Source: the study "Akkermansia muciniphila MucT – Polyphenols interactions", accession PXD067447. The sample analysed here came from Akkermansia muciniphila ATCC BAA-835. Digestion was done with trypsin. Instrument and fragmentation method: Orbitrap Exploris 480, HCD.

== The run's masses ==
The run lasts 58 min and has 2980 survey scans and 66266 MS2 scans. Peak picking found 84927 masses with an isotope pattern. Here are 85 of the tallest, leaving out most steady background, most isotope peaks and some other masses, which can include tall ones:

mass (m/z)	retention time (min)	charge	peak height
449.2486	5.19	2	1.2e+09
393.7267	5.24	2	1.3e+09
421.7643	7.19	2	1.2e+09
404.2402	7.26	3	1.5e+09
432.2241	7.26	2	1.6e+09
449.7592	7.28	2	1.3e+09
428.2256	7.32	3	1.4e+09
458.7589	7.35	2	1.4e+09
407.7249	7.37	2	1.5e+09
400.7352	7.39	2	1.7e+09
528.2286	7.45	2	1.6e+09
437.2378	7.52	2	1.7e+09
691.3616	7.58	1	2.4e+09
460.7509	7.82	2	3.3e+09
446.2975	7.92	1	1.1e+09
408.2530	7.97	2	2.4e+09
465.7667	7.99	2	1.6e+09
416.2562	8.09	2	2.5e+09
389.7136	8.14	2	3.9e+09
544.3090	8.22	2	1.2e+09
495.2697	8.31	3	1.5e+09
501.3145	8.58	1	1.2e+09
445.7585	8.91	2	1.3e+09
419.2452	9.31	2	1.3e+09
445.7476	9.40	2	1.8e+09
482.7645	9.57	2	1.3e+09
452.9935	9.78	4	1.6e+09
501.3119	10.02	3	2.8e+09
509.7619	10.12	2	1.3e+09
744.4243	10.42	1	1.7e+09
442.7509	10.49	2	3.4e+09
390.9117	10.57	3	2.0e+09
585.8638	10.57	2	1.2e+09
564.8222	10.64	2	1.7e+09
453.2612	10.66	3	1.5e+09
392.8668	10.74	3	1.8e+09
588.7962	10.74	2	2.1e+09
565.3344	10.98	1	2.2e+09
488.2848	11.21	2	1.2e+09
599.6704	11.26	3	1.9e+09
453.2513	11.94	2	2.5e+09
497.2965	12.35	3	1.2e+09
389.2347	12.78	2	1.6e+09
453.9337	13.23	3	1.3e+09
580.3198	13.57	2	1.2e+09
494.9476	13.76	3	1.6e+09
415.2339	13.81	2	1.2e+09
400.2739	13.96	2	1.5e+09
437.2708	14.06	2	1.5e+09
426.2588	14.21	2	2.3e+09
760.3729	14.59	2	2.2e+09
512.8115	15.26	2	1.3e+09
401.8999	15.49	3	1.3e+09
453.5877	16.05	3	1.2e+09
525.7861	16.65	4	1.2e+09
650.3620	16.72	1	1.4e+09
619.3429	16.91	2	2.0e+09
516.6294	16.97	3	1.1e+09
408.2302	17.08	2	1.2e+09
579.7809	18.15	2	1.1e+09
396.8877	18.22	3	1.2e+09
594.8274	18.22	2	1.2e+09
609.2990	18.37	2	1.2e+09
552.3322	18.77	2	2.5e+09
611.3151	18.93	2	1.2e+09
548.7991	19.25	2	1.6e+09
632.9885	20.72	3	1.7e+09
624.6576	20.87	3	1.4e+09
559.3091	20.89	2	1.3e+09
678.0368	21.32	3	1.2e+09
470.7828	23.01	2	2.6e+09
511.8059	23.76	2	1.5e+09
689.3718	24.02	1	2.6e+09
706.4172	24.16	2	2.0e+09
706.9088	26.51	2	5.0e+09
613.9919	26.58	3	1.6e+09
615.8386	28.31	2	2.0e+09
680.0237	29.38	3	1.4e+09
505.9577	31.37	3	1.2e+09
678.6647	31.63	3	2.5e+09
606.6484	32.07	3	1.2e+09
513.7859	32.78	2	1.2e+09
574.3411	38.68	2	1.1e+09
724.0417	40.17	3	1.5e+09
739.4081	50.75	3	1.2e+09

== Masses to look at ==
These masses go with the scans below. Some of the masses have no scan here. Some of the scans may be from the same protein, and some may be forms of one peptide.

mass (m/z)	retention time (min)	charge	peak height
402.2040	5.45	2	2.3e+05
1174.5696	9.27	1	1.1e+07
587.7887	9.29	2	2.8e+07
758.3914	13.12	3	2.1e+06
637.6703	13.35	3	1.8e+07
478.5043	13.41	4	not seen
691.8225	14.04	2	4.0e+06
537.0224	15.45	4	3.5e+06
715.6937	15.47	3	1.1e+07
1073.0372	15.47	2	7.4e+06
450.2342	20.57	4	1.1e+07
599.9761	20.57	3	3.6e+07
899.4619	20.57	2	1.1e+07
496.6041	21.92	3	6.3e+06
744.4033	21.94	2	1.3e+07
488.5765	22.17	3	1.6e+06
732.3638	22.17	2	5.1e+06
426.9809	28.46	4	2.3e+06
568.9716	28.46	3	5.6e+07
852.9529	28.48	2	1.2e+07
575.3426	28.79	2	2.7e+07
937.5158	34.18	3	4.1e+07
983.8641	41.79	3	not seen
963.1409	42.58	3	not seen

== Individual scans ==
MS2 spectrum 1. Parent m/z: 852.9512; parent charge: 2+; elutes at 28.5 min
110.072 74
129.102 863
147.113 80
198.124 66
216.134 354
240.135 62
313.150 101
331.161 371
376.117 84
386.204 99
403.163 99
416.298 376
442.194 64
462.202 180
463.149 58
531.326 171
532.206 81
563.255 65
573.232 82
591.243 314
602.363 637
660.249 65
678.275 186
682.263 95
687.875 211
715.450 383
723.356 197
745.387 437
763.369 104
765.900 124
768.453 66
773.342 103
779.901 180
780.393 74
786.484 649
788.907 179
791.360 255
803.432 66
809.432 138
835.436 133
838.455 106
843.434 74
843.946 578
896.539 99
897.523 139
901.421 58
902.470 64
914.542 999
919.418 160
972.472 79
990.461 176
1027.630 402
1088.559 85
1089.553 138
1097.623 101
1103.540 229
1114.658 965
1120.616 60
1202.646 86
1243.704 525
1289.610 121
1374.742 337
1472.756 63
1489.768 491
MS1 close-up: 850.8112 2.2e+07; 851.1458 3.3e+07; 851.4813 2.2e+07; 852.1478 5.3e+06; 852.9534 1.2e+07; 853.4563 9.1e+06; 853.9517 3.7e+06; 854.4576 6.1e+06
Interpretation: SKDMESIQAIADRIK (confidence 99%)
Fragment ions: 129.102 = y1-H2O, 147.113 = y1, 198.124 = b2-H2O, 216.134 = b2, 313.150 = b3-H2O, 331.161 = b3, 376.117 = internal DME, 416.298 = y3, 462.202 = b4, 463.149 = internal DMES, 531.326 = y4, 573.232 = b5-H2O, 591.243 = b5, 602.363 = y5, 678.275 = b6, 687.875 = y12^2, 715.450 = y6, 723.356 = b13^2, 745.387 = y13^2, 763.369 = a7, 779.901 = b14^2, 786.484 = y7, 791.360 = b7, 809.432 = y14^2, 843.946 = prec-H2O^2, 896.539 = y8-H2O, 897.523 = y8-NH3, 914.542 = y8, 919.418 = b8, 990.461 = b9, 1027.630 = y9, 1097.623 = y10-NH3, 1103.540 = b10, 1114.658 = y10, 1243.704 = y11, 1289.610 = b12, 1374.742 = y12, 1489.768 = y13

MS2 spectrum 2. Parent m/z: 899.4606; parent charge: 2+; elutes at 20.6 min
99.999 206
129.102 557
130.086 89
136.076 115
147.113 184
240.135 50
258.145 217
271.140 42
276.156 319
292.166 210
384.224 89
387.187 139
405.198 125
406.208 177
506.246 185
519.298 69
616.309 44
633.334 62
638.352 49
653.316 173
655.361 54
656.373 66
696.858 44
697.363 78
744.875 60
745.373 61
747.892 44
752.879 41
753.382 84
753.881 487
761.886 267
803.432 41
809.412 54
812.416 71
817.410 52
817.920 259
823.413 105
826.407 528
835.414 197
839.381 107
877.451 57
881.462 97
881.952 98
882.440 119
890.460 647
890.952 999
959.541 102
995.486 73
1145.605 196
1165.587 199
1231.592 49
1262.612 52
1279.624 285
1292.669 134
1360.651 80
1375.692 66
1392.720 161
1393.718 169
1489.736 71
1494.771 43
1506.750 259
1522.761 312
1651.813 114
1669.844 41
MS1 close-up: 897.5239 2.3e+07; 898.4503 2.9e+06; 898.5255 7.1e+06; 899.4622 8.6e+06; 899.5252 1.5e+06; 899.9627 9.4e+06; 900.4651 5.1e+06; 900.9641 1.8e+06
Interpretation: YKNLNGLRGEFTEEK (confidence 99%)
Fragment ions: 129.102 = y1-H2O, 130.086 = y1-NH3, 136.076 = imm(Y), 147.113 = y1, 258.145 = y2-H2O, 276.156 = y2, 292.166 = b2, 387.187 = y3-H2O, 405.198 = y3, 406.208 = b3, 506.246 = y4, 519.298 = b4, 616.309 = b5-NH3, 633.334 = b5, 653.316 = y5, 696.858 = y12^2, 697.363 = b12^2, 744.875 = y13-H2O^2, 745.373 = y13-NH3^2, 752.879 = b13-H2O^2, 753.382 = b13-NH3^2, 753.881 = y13^2, 761.886 = b13^2, 803.432 = b7, 809.412 = y14-NH3^2, 817.410 = b14-H2O^2, 817.920 = y14^2, 826.407 = b14^2, 839.381 = y7, 890.460 = prec-H2O^2, 890.952 = prec-NH3^2, 959.541 = b8, 995.486 = y8, 1145.605 = b10, 1165.587 = y10, 1262.612 = y11-NH3, 1279.624 = y11, 1292.669 = b11, 1392.720 = y12, 1393.718 = b12, 1489.736 = y13-NH3, 1494.771 = a13, 1506.750 = y13, 1522.761 = b13, 1651.813 = b14

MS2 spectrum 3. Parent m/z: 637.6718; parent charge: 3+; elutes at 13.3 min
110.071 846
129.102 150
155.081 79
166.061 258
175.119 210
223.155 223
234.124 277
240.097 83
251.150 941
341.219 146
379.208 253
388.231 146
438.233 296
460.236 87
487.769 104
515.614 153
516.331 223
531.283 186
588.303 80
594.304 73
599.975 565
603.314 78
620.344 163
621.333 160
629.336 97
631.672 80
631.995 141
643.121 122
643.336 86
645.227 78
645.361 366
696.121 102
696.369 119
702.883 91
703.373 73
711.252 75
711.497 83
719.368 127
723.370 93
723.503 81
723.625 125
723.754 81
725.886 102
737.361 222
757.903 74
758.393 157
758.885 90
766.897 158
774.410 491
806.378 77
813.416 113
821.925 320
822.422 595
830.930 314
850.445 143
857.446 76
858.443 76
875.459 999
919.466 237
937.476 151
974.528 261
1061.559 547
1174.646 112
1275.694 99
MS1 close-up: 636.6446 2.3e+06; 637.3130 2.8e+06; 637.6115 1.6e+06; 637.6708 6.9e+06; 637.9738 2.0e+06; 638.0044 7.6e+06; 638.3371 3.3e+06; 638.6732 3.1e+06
Interpretation: LHQQETLSVTEEKNVR (confidence 99%)
Fragment ions: 110.071 = imm(H), 175.119 = y1, 223.155 = a2, 251.150 = b2, 379.208 = b3, 388.231 = y3, 438.233 = y7^2, 460.236 = b8-H2O^2, 487.769 = y8^2, 516.331 = y4, 531.283 = y9^2, 599.975 = y15^3, 631.672 = prec-H2O^3, 631.995 = prec-NH3^3, 737.361 = b6, 757.903 = y13-H2O^2, 758.393 = y13-NH3^2, 766.897 = y13^2, 774.410 = y6, 821.925 = y14-H2O^2, 822.422 = y14-NH3^2, 830.930 = y14^2, 850.445 = b7, 857.446 = y7-H2O, 858.443 = y7-H2O M+1, 875.459 = y7, 919.466 = b8-H2O, 937.476 = b8, 974.528 = y8, 1061.559 = y9, 1174.646 = y10, 1275.694 = y11

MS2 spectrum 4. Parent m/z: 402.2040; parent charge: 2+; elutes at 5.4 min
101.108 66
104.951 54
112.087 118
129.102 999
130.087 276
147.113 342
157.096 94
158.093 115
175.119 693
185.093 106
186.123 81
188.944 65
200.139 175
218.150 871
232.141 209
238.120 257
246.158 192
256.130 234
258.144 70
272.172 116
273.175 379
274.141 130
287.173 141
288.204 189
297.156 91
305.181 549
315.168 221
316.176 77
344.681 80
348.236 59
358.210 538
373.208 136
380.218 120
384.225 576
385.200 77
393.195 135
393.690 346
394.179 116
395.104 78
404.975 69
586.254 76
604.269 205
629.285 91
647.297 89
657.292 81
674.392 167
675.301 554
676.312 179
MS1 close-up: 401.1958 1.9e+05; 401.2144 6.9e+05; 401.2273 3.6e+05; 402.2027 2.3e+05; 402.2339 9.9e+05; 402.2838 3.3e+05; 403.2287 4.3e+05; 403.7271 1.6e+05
Interpretation: KADQDAR (confidence 95%)
Fragment ions: 101.108 = a1, 112.087 = imm(R-NH3), 158.093 = y1-NH3, 175.119 = y1, 200.139 = b2, 246.158 = y2, 287.173 = a3, 297.156 = b3-H2O, 315.168 = b3, 393.195 = prec-H2O^2, 393.690 = prec-NH3^2, 586.254 = y5-H2O, 604.269 = y5, 629.285 = b6, 657.292 = y6-H2O, 675.301 = y6

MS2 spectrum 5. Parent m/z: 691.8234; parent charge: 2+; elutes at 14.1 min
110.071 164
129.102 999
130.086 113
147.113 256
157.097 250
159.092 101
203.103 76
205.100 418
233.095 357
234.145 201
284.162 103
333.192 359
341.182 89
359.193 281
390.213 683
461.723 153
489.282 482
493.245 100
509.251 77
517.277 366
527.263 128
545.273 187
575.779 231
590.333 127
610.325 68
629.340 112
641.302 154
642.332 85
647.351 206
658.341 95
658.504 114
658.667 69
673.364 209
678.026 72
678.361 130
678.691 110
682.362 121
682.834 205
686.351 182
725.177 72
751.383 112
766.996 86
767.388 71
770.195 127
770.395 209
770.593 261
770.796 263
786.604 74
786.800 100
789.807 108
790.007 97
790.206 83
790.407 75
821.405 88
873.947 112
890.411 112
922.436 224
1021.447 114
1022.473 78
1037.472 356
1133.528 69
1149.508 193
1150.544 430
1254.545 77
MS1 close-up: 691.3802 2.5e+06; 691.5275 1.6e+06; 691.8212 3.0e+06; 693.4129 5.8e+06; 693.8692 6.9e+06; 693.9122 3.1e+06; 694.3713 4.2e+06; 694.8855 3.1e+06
Interpretation: TMLDTGRDMQSK (confidence 99%)
Fragment ions: 129.102 = y1-H2O, 130.086 = y1-NH3, 147.113 = y1, 205.100 = a2, 233.095 = b2, 234.145 = y2, 461.723 = y8^2, 493.245 = y4, 575.779 = y10^2, 641.302 = y11^2, 821.405 = y7, 890.411 = b8, 922.436 = y8, 1021.447 = b9, 1037.472 = y9, 1133.528 = y10-NH3, 1149.508 = b10, 1150.544 = y10

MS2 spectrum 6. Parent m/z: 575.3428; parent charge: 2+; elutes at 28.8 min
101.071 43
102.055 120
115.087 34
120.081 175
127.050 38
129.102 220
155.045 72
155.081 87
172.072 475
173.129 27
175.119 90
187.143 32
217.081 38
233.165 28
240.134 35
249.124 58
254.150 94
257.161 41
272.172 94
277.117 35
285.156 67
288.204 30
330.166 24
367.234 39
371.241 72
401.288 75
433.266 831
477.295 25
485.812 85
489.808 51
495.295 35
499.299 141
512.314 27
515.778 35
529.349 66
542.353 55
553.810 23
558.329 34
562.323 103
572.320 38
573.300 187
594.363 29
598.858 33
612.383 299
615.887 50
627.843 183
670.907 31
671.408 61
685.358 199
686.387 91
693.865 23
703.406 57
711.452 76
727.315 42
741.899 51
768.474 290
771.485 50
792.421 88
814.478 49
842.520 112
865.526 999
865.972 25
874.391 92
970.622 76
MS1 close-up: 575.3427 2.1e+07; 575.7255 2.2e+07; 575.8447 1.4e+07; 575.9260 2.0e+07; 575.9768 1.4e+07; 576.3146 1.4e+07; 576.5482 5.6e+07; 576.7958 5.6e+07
Interpretation: GNLPGVLQVPR (confidence 99%)
Fragment ions: 101.071 = imm(Q), 155.045 = b2-NH3, 155.081 = internal PG, 172.072 = b2, 175.119 = y1, 254.150 = internal PGV, 257.161 = a3, 272.172 = y2, 285.156 = b3, 367.234 = internal LPGV, 371.241 = y3, 433.266 = y8^2, 489.808 = y9^2, 495.295 = internal PGVLQ, 499.299 = y4, 594.363 = internal PGVLQV, 612.383 = y5, 711.452 = y6, 768.474 = y7, 865.526 = y8

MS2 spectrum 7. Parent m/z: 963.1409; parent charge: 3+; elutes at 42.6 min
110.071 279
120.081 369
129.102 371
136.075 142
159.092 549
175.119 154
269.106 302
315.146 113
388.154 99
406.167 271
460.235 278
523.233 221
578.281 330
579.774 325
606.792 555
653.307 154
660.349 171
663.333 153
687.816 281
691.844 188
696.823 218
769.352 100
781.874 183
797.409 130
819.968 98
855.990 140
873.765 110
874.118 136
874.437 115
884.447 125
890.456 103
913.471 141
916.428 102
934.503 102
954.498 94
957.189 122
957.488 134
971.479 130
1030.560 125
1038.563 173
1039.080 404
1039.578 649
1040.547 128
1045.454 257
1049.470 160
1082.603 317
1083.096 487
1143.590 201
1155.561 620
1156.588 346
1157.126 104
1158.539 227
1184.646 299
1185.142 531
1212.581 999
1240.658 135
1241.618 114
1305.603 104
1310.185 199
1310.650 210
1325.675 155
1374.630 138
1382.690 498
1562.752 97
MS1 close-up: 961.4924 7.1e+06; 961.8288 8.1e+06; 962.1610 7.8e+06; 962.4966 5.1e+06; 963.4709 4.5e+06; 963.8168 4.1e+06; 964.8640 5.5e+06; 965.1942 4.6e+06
Interpretation: MHHYSIFELFSIGIGPSSSHTVGPMR (confidence 99%)
Fragment ions: 110.071 = imm(H), 120.081 = imm(F), 136.075 = imm(Y), 175.119 = y1, 269.106 = b2, 388.154 = b3-H2O, 406.167 = b3, 460.235 = y4, 523.233 = b8^2, 578.281 = y11^2, 579.774 = b9^2, 606.792 = y12^2, 653.307 = b10^2, 660.349 = y6, 663.333 = y13^2, 687.816 = b11-H2O^2, 691.844 = y14^2, 696.823 = b11^2, 769.352 = b6, 781.874 = b13^2, 797.409 = y7, 884.447 = y8, 913.471 = y18-NH3^2, 916.428 = b7, 971.479 = y9, 1045.454 = b8, 1155.561 = y11, 1158.539 = b9, 1212.581 = y12, 1241.618 = y23^2, 1305.603 = b10, 1325.675 = y13, 1374.630 = b11-H2O, 1382.690 = y14, 1562.752 = b13

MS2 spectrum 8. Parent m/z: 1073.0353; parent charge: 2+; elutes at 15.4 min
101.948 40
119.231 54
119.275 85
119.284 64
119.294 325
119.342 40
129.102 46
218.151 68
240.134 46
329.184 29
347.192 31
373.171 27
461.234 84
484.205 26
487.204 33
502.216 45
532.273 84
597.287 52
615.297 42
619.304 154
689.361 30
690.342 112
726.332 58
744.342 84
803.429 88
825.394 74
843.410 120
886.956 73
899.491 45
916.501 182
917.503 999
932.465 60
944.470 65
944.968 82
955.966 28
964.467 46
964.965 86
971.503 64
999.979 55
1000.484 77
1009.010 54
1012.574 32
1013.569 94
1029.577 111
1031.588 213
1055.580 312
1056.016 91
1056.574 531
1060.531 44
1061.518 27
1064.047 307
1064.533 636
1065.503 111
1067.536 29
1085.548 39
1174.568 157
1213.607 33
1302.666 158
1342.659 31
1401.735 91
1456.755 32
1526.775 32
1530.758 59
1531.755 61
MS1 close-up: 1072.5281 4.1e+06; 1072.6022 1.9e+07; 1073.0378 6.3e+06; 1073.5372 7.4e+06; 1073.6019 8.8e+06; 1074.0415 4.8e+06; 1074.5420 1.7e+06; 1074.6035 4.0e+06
Interpretation: EKDELEVKNQELASANEAK (confidence 99%)
Fragment ions: 129.102 = y1-H2O, 218.151 = y2, 240.134 = b2-H2O, 329.184 = y3-H2O, 347.192 = y3, 373.171 = b3, 461.234 = y4, 484.205 = b4-H2O, 487.204 = internal DELE, 502.216 = b4, 532.273 = y5, 597.287 = b5-H2O, 615.297 = b5, 619.304 = y6, 690.342 = y7, 726.332 = b6-H2O, 744.342 = b6, 803.429 = y8, 825.394 = b7-H2O, 843.410 = b7, 886.956 = y16^2, 932.465 = y9, 944.470 = y17^2, 944.968 = y17^2 M+1, 964.467 = b17^2, 964.965 = b17^2 M+1, 971.503 = b8, 999.979 = b18^2, 1000.484 = b18^2 M+1, 1060.531 = y10, 1064.533 = prec-NH3^2, 1067.536 = b9-H2O, 1085.548 = b9, 1174.568 = y11, 1213.607 = b10, 1302.666 = y12, 1342.659 = b11, 1401.735 = y13, 1526.775 = b13

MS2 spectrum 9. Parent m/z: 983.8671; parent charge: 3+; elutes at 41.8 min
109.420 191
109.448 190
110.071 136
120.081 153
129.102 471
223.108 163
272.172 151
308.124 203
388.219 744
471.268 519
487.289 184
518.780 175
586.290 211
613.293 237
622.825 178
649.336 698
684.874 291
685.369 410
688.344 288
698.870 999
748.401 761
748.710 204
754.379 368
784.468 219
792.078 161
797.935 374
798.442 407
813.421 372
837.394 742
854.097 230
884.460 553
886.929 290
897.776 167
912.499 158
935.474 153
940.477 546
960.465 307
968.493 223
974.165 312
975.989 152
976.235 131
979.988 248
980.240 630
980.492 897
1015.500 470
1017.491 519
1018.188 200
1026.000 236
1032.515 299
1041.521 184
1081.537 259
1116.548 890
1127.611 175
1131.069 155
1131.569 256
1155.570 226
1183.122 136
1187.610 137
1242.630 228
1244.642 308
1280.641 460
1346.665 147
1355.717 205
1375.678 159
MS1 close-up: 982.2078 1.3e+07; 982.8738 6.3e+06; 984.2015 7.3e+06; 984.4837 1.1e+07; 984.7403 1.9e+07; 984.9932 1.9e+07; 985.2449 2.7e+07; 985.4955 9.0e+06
Interpretation: TRVSQVIHDFNVVVIDGGAADLGVVPGSK (confidence 90%)
Fragment ions: 110.071 = imm(H), 120.081 = imm(F), 129.102 = y1-H2O, 388.219 = y4, 471.268 = internal RVSQ, 487.289 = y5, 518.780 = b9^2, 649.336 = b11^2, 698.870 = b12^2, 748.401 = b13^2, 784.468 = b7, 797.935 = b14^2, 798.442 = b14^2 M+1, 1127.611 = y13, 1242.630 = y14, 1280.641 = b11-NH3, 1355.717 = y15

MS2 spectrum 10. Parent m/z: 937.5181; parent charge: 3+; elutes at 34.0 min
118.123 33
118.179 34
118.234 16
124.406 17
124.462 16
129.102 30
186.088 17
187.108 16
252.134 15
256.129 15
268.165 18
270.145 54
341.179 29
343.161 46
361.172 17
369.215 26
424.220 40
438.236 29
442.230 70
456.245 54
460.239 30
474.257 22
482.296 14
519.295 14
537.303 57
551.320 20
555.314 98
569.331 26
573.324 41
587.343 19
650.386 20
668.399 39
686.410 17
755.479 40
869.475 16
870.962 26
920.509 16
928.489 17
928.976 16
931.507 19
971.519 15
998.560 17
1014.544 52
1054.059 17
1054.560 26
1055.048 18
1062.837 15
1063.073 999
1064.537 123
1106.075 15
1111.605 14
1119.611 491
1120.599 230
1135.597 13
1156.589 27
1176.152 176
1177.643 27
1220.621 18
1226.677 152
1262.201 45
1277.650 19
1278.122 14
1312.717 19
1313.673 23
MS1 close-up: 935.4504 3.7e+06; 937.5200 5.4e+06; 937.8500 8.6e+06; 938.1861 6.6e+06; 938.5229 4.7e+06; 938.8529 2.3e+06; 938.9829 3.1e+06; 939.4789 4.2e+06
Interpretation: VSTATILPSTVTAGERVEAGDVVVSVRP (confidence 90%)
Fragment ions: 187.108 = b2, 270.145 = b3-H2O, 341.179 = b4-H2O, 343.161 = internal AGDV, 361.172 = internal STAT, 442.230 = b5-H2O, 460.239 = b5, 555.314 = b6-H2O, 573.324 = b6, 668.399 = b7-H2O, 686.410 = b7, 755.479 = y7, 870.962 = y17^2, 920.509 = y18^2, 931.507 = prec-H2O^3, 998.560 = y10, 1014.544 = y20^2, 1054.059 = y21-H2O^2, 1054.560 = y21-NH3^2, 1063.073 = y21^2, 1119.611 = y22^2, 1176.152 = y23^2, 1226.677 = y12, 1262.201 = y25^2, 1312.717 = y26^2

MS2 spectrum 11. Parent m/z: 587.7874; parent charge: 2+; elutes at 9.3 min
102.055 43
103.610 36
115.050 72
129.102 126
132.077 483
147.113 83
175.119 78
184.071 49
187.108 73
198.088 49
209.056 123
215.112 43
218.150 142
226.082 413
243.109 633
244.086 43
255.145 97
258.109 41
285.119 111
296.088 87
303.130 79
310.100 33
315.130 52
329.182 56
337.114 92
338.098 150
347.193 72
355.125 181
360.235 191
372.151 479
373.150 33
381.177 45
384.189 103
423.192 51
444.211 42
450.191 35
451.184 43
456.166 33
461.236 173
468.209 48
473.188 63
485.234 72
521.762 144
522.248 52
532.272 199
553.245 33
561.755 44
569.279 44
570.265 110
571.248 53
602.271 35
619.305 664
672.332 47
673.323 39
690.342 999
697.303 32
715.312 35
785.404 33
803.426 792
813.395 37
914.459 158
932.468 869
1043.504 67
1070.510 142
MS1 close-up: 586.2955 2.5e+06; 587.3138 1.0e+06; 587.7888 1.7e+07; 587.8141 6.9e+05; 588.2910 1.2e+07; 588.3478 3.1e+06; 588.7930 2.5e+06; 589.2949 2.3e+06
Against scan 8, the neutral mass is about 970.50 Da lighter. Recurring here: scan 8's y2, y3, y4, y5, y6, y7, y8 and y9. Moved by the same mass: that scan's b10 to 243.109 (b2 here).
Interpretation: NQELASANEAK (confidence 99%)
Fragment ions: 102.055 = imm(E), 129.102 = y1-H2O, 147.113 = y1, 215.112 = a2, 218.150 = y2, 226.082 = b2-NH3, 243.109 = b2, 258.109 = internal QE, 315.130 = internal ANE, 329.182 = y3-H2O, 347.193 = y3, 355.125 = b3-NH3, 372.151 = b3, 444.211 = y4-NH3, 461.236 = y4, 468.209 = b4-NH3, 485.234 = b4, 521.762 = y10-H2O^2, 532.272 = y5, 619.305 = y6, 672.332 = y7-H2O, 690.342 = y7, 803.426 = y8, 914.459 = y9-H2O, 932.468 = y9, 1043.504 = y10-NH3

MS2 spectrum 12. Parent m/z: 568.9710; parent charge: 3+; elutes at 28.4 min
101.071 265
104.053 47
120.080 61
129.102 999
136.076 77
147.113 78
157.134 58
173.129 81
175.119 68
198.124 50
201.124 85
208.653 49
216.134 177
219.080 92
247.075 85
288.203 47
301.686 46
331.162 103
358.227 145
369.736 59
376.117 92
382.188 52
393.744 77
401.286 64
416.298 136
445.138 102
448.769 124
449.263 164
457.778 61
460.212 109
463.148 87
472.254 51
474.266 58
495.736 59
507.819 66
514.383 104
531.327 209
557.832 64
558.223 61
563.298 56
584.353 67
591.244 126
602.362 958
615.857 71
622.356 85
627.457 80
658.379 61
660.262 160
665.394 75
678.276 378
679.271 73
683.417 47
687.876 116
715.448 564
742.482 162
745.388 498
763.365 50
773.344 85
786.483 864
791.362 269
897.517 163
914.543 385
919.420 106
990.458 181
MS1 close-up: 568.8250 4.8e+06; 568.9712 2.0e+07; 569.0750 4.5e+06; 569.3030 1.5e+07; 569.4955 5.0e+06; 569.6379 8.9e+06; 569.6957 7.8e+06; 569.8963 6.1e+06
Same neutral mass as scan 1, in a different charge state and at about the same time. Shared peaks include that scan's y3, y4, y5, y6, y7, y8, y12^2 and y13^2.
Interpretation: SKDMESIQAIADRIK (confidence 99%)
Fragment ions: 101.071 = imm(Q), 104.053 = imm(M), 129.102 = y1-H2O, 147.113 = y1, 173.129 = internal SI-CO, 198.124 = b2-H2O, 201.124 = internal SI, 208.653 = y3^2, 216.134 = b2, 219.080 = internal DM-CO, 247.075 = internal DM, 301.686 = y5^2, 331.162 = b3, 358.227 = y6^2, 376.117 = internal DME, 393.744 = y7^2, 416.298 = y3, 448.769 = y8-H2O^2, 449.263 = y8-NH3^2, 457.778 = y8^2, 460.212 = b8^2, 463.148 = internal DMES, 495.736 = b9^2, 531.327 = y4, 557.832 = y10^2, 563.298 = prec-NH3^3, 584.353 = y5-H2O, 591.244 = b5, 602.362 = y5, 622.356 = y11^2, 660.262 = b6-H2O, 678.276 = b6, 687.876 = y12^2, 715.448 = y6, 745.388 = y13^2, 763.365 = a7, 773.344 = b7-H2O, 786.483 = y7, 791.362 = b7, 897.517 = y8-NH3, 914.543 = y8, 919.420 = b8, 990.458 = b9

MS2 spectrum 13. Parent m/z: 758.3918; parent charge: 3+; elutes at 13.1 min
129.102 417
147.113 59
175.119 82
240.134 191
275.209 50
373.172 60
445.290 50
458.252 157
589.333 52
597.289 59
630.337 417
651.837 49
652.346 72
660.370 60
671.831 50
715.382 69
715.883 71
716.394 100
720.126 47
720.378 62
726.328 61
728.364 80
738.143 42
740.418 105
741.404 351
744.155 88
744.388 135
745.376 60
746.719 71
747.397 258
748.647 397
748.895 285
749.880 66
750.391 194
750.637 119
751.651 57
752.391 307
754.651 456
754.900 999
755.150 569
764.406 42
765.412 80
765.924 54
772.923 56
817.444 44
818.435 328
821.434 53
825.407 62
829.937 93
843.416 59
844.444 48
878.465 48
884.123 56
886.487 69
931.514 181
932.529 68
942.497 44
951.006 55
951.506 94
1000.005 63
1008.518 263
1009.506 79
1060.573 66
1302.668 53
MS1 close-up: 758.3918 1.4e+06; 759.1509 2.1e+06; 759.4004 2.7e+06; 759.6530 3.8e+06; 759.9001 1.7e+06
Compared with scan 8, this peptide measures about 128.10 Da heavier. The peaks in common include scan 8's b3 and b7. Moved by the same mass: scan 8's y4 to 589.333 (y5 here), y5 to 660.370 (y6 here), y6 to 747.397 (y7 here), y7 to 818.435 (y8 here), y8 to 931.514 (y9 here).
Interpretation: EKDELEVKNQELASANEAKK (confidence 99%)
Fragment ions: 129.102 = y1-H2O, 147.113 = y1, 240.134 = b2-H2O, 275.209 = y2, 373.172 = b3, 458.252 = y4-NH3, 589.333 = y5, 597.289 = b5-H2O, 651.837 = y12^2, 660.370 = y6, 671.831 = b11^2, 715.382 = y19^3, 715.883 = y13^2, 726.328 = b6-H2O, 728.364 = b12^2, 747.397 = y7, 752.391 = prec-H2O^3, 765.412 = y14^2, 818.435 = y8, 821.434 = y15-NH3^2, 825.407 = b7-H2O, 829.937 = y15^2, 843.416 = b7, 886.487 = y16^2, 931.514 = y9, 942.497 = y17-NH3^2, 951.006 = y17^2, 951.506 = y17^2 M+1, 1000.005 = y18-NH3^2, 1008.518 = y18^2, 1060.573 = y10, 1302.668 = y12

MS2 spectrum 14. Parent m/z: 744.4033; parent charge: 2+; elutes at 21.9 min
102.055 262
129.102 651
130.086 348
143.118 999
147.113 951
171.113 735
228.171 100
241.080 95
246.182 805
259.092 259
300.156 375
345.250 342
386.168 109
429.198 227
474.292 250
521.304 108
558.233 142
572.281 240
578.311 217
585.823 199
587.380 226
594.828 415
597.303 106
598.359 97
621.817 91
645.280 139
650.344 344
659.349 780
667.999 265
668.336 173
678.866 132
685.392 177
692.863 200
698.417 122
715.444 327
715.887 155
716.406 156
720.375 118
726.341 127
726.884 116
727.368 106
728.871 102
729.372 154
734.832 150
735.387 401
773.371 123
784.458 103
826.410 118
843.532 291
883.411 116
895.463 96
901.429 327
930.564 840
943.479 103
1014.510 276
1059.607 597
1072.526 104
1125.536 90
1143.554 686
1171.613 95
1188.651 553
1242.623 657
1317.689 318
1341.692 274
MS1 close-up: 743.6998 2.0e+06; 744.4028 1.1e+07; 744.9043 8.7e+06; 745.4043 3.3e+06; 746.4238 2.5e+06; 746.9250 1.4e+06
Interpretation: GLEEESKQLEVVK (confidence 99%)
Fragment ions: 102.055 = imm(E), 129.102 = y1-H2O, 130.086 = y1-NH3, 143.118 = a2, 147.113 = y1, 171.113 = b2, 228.171 = y2-H2O, 241.080 = internal EE-H2O, 246.182 = y2, 259.092 = internal EE, 300.156 = b3, 345.250 = y3, 429.198 = b4, 474.292 = y4, 521.304 = y9-H2O^2, 572.281 = b10^2, 585.823 = y10-H2O^2, 587.380 = y5, 594.828 = y10^2, 621.817 = b11^2, 650.344 = y11-H2O^2, 659.349 = y11^2, 715.887 = y12^2, 773.371 = b7, 843.532 = y7, 883.411 = b8-H2O, 901.429 = b8, 930.564 = y8, 1014.510 = b9, 1059.607 = y9, 1125.536 = b10-H2O, 1143.554 = b10, 1171.613 = y10-NH3, 1188.651 = y10, 1242.623 = b11, 1317.689 = y11, 1341.692 = b12

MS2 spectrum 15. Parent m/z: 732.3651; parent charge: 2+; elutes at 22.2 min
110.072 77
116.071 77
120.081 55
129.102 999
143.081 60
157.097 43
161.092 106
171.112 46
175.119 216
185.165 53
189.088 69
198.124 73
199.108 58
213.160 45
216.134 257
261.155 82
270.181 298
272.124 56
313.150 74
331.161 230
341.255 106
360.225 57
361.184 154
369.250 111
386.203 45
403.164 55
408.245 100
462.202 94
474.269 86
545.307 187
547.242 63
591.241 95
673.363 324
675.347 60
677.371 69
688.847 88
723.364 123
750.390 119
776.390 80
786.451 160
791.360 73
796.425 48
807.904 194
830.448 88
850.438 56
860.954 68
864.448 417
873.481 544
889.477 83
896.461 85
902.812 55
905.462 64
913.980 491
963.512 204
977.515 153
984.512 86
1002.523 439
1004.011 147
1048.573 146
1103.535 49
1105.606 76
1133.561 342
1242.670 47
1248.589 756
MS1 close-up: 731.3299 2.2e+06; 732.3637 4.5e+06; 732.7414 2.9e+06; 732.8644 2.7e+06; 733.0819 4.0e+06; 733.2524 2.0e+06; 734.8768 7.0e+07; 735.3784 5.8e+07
Relative to scan 1, this peptide measures about 241.17 Da lighter. Recurring here: that scan's b2, b3, b4, b5, b7 and b10. Shifted by that mass: that scan's y5 to 361.184 (y3 here), y6 to 474.269 (y4 here), y7 to 545.307 (y5 here), y8 to 673.363 (y6 here), y9 to 786.451 (y7 here).
Interpretation: SKDMESIQAIADR (confidence 99%)
Fragment ions: 175.119 = y1, 198.124 = b2-H2O, 199.108 = b2-NH3, 216.134 = b2, 313.150 = b3-H2O, 331.161 = b3, 361.184 = y3, 462.202 = b4, 474.269 = y4, 545.307 = y5, 591.241 = b5, 673.363 = y6, 688.847 = y12^2, 723.364 = prec-H2O^2, 786.451 = y7, 791.360 = b7, 873.481 = y8, 984.512 = y9-H2O, 1002.523 = y9, 1103.535 = b10, 1133.561 = y10, 1248.589 = y11

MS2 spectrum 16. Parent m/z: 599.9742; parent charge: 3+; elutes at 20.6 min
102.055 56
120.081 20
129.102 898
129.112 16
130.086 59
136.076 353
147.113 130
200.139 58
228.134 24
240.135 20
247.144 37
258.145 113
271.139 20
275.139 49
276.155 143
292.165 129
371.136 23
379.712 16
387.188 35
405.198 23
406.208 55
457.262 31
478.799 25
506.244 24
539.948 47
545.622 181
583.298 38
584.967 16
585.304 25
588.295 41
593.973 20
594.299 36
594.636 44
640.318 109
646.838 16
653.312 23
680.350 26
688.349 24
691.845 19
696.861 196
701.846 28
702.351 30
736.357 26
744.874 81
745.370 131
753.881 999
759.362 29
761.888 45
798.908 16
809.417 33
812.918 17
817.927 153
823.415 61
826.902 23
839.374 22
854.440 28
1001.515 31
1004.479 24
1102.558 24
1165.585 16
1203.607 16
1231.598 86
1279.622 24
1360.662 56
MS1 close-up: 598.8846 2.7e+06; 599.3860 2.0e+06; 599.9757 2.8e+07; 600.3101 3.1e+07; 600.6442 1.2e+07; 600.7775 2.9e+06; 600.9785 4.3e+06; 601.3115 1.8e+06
Same neutral mass as scan 2, at another charge and at about the same time. Recurring here: that scan's y4, y5, y7, y10, y11, y12^2, y13^2 and y14^2.
Interpretation: YKNLNGLRGEFTEEK (confidence 99%)
Fragment ions: 102.055 = imm(E), 120.081 = imm(F), 129.102 = y1-H2O, 130.086 = y1-NH3, 136.076 = imm(Y), 147.113 = y1, 200.139 = internal NL-CO, 228.134 = internal NL, 258.145 = y2-H2O, 275.139 = b2-NH3, 276.155 = y2, 292.165 = b2, 387.188 = y3-H2O, 405.198 = y3, 406.208 = b3, 506.244 = y4, 545.622 = y14^3, 583.298 = y10^2, 593.973 = prec-H2O^3, 594.299 = prec-NH3^3, 594.636 = prec-NH3^3 M+1, 640.318 = y11^2, 646.838 = b11^2, 653.312 = y5, 696.861 = y12^2, 744.874 = y13-H2O^2, 745.370 = y13-NH3^2, 753.881 = y13^2, 761.888 = b13^2, 809.417 = y14-NH3^2, 817.927 = y14^2, 839.374 = y7, 1165.585 = y10, 1279.622 = y11

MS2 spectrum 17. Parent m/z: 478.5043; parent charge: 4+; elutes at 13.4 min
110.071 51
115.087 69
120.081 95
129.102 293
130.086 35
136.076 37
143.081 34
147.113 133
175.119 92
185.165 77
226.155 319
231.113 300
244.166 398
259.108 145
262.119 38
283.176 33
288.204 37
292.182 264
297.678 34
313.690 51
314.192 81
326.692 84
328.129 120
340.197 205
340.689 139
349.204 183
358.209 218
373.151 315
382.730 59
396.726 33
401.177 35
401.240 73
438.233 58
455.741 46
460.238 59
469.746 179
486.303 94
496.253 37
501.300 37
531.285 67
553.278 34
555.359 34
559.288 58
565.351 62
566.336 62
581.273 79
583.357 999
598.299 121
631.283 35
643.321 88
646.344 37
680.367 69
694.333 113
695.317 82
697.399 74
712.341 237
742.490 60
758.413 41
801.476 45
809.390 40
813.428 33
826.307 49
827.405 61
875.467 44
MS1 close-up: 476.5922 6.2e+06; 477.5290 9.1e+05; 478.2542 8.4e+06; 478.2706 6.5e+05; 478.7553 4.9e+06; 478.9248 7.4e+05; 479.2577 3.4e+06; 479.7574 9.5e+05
Interpretation: LHQQETLSVTEEKNVR (confidence 50%)
Fragment ions: 110.071 = imm(H), 175.119 = y1, 438.233 = y7^2, 460.238 = b8-H2O^2, 531.285 = y9^2, 875.467 = y7

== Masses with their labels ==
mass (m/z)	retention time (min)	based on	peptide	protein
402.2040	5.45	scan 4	KADQDAR	Uncharacterized protein (B2URG9)
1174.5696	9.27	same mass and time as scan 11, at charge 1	NQELASANEAK	Uncharacterized protein (B2URG9)
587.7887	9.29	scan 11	NQELASANEAK	Uncharacterized protein (B2URG9)
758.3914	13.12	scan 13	EKDELEVKNQELASANEAKK	Uncharacterized protein (B2URG9)
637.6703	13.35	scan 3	LHQQETLSVTEEKNVR	L-serine dehydratase (B2URK8)
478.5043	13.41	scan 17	LHQQETLSVTEEKNVR (only a guess)	L-serine dehydratase (B2URK8), if the peptide is right
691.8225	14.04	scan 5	TMLDTGRDMQSK	L-serine dehydratase (B2URK8)
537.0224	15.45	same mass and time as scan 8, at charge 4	EKDELEVKNQELASANEAK	Uncharacterized protein (B2URG9)
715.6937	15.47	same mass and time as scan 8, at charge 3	EKDELEVKNQELASANEAK	Uncharacterized protein (B2URG9)
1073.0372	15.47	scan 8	EKDELEVKNQELASANEAK	Uncharacterized protein (B2URG9)
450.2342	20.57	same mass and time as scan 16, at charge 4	YKNLNGLRGEFTEEK	Uncharacterized protein (B2URG9)
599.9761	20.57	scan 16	YKNLNGLRGEFTEEK	Uncharacterized protein (B2URG9)
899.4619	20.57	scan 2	YKNLNGLRGEFTEEK	Uncharacterized protein (B2URG9)
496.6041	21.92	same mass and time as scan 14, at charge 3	GLEEESKQLEVVK	Uncharacterized protein (B2URG9)
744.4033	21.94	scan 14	GLEEESKQLEVVK	Uncharacterized protein (B2URG9)
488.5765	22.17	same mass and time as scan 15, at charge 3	SKDMESIQAIADR	Uncharacterized protein (B2URG9)
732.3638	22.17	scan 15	SKDMESIQAIADR	Uncharacterized protein (B2URG9)
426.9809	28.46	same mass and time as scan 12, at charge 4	SKDMESIQAIADRIK	Uncharacterized protein (B2URG9)
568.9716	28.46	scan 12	SKDMESIQAIADRIK	Uncharacterized protein (B2URG9)
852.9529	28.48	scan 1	SKDMESIQAIADRIK	Uncharacterized protein (B2URG9)
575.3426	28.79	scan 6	GNLPGVLQVPR	L-serine dehydratase (B2URK8)
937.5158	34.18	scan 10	VSTATILPSTVTAGERVEAGDVVVSVRP	Uncharacterized protein (B2URG9)
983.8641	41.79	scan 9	TRVSQVIHDFNVVVIDGGAADLGVVPGSK	Uncharacterized protein (B2URG9)
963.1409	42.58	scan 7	MHHYSIFELFSIGIGPSSSHTVGPMR	L-serine dehydratase (B2URK8)

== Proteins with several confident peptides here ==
- Scans 1, 2, 4, 8, 9, 10, 11, 12, 13, 14, 15 and 16: 10 peptides of Uncharacterized protein (Amuc_1229, B2URG9). These scans cover residues 39-53, 76-95, 112-139, 167-173, 181-209 and 231-258 of its 258 residues.
- Scans 3, 5, 6 and 7: 4 peptides of L-serine dehydratase (Amuc_1268, B2URK8). These scans cover residues 1-26, 92-107, 232-242 and 432-443 of its 459 residues. Scan 17 may belong here too.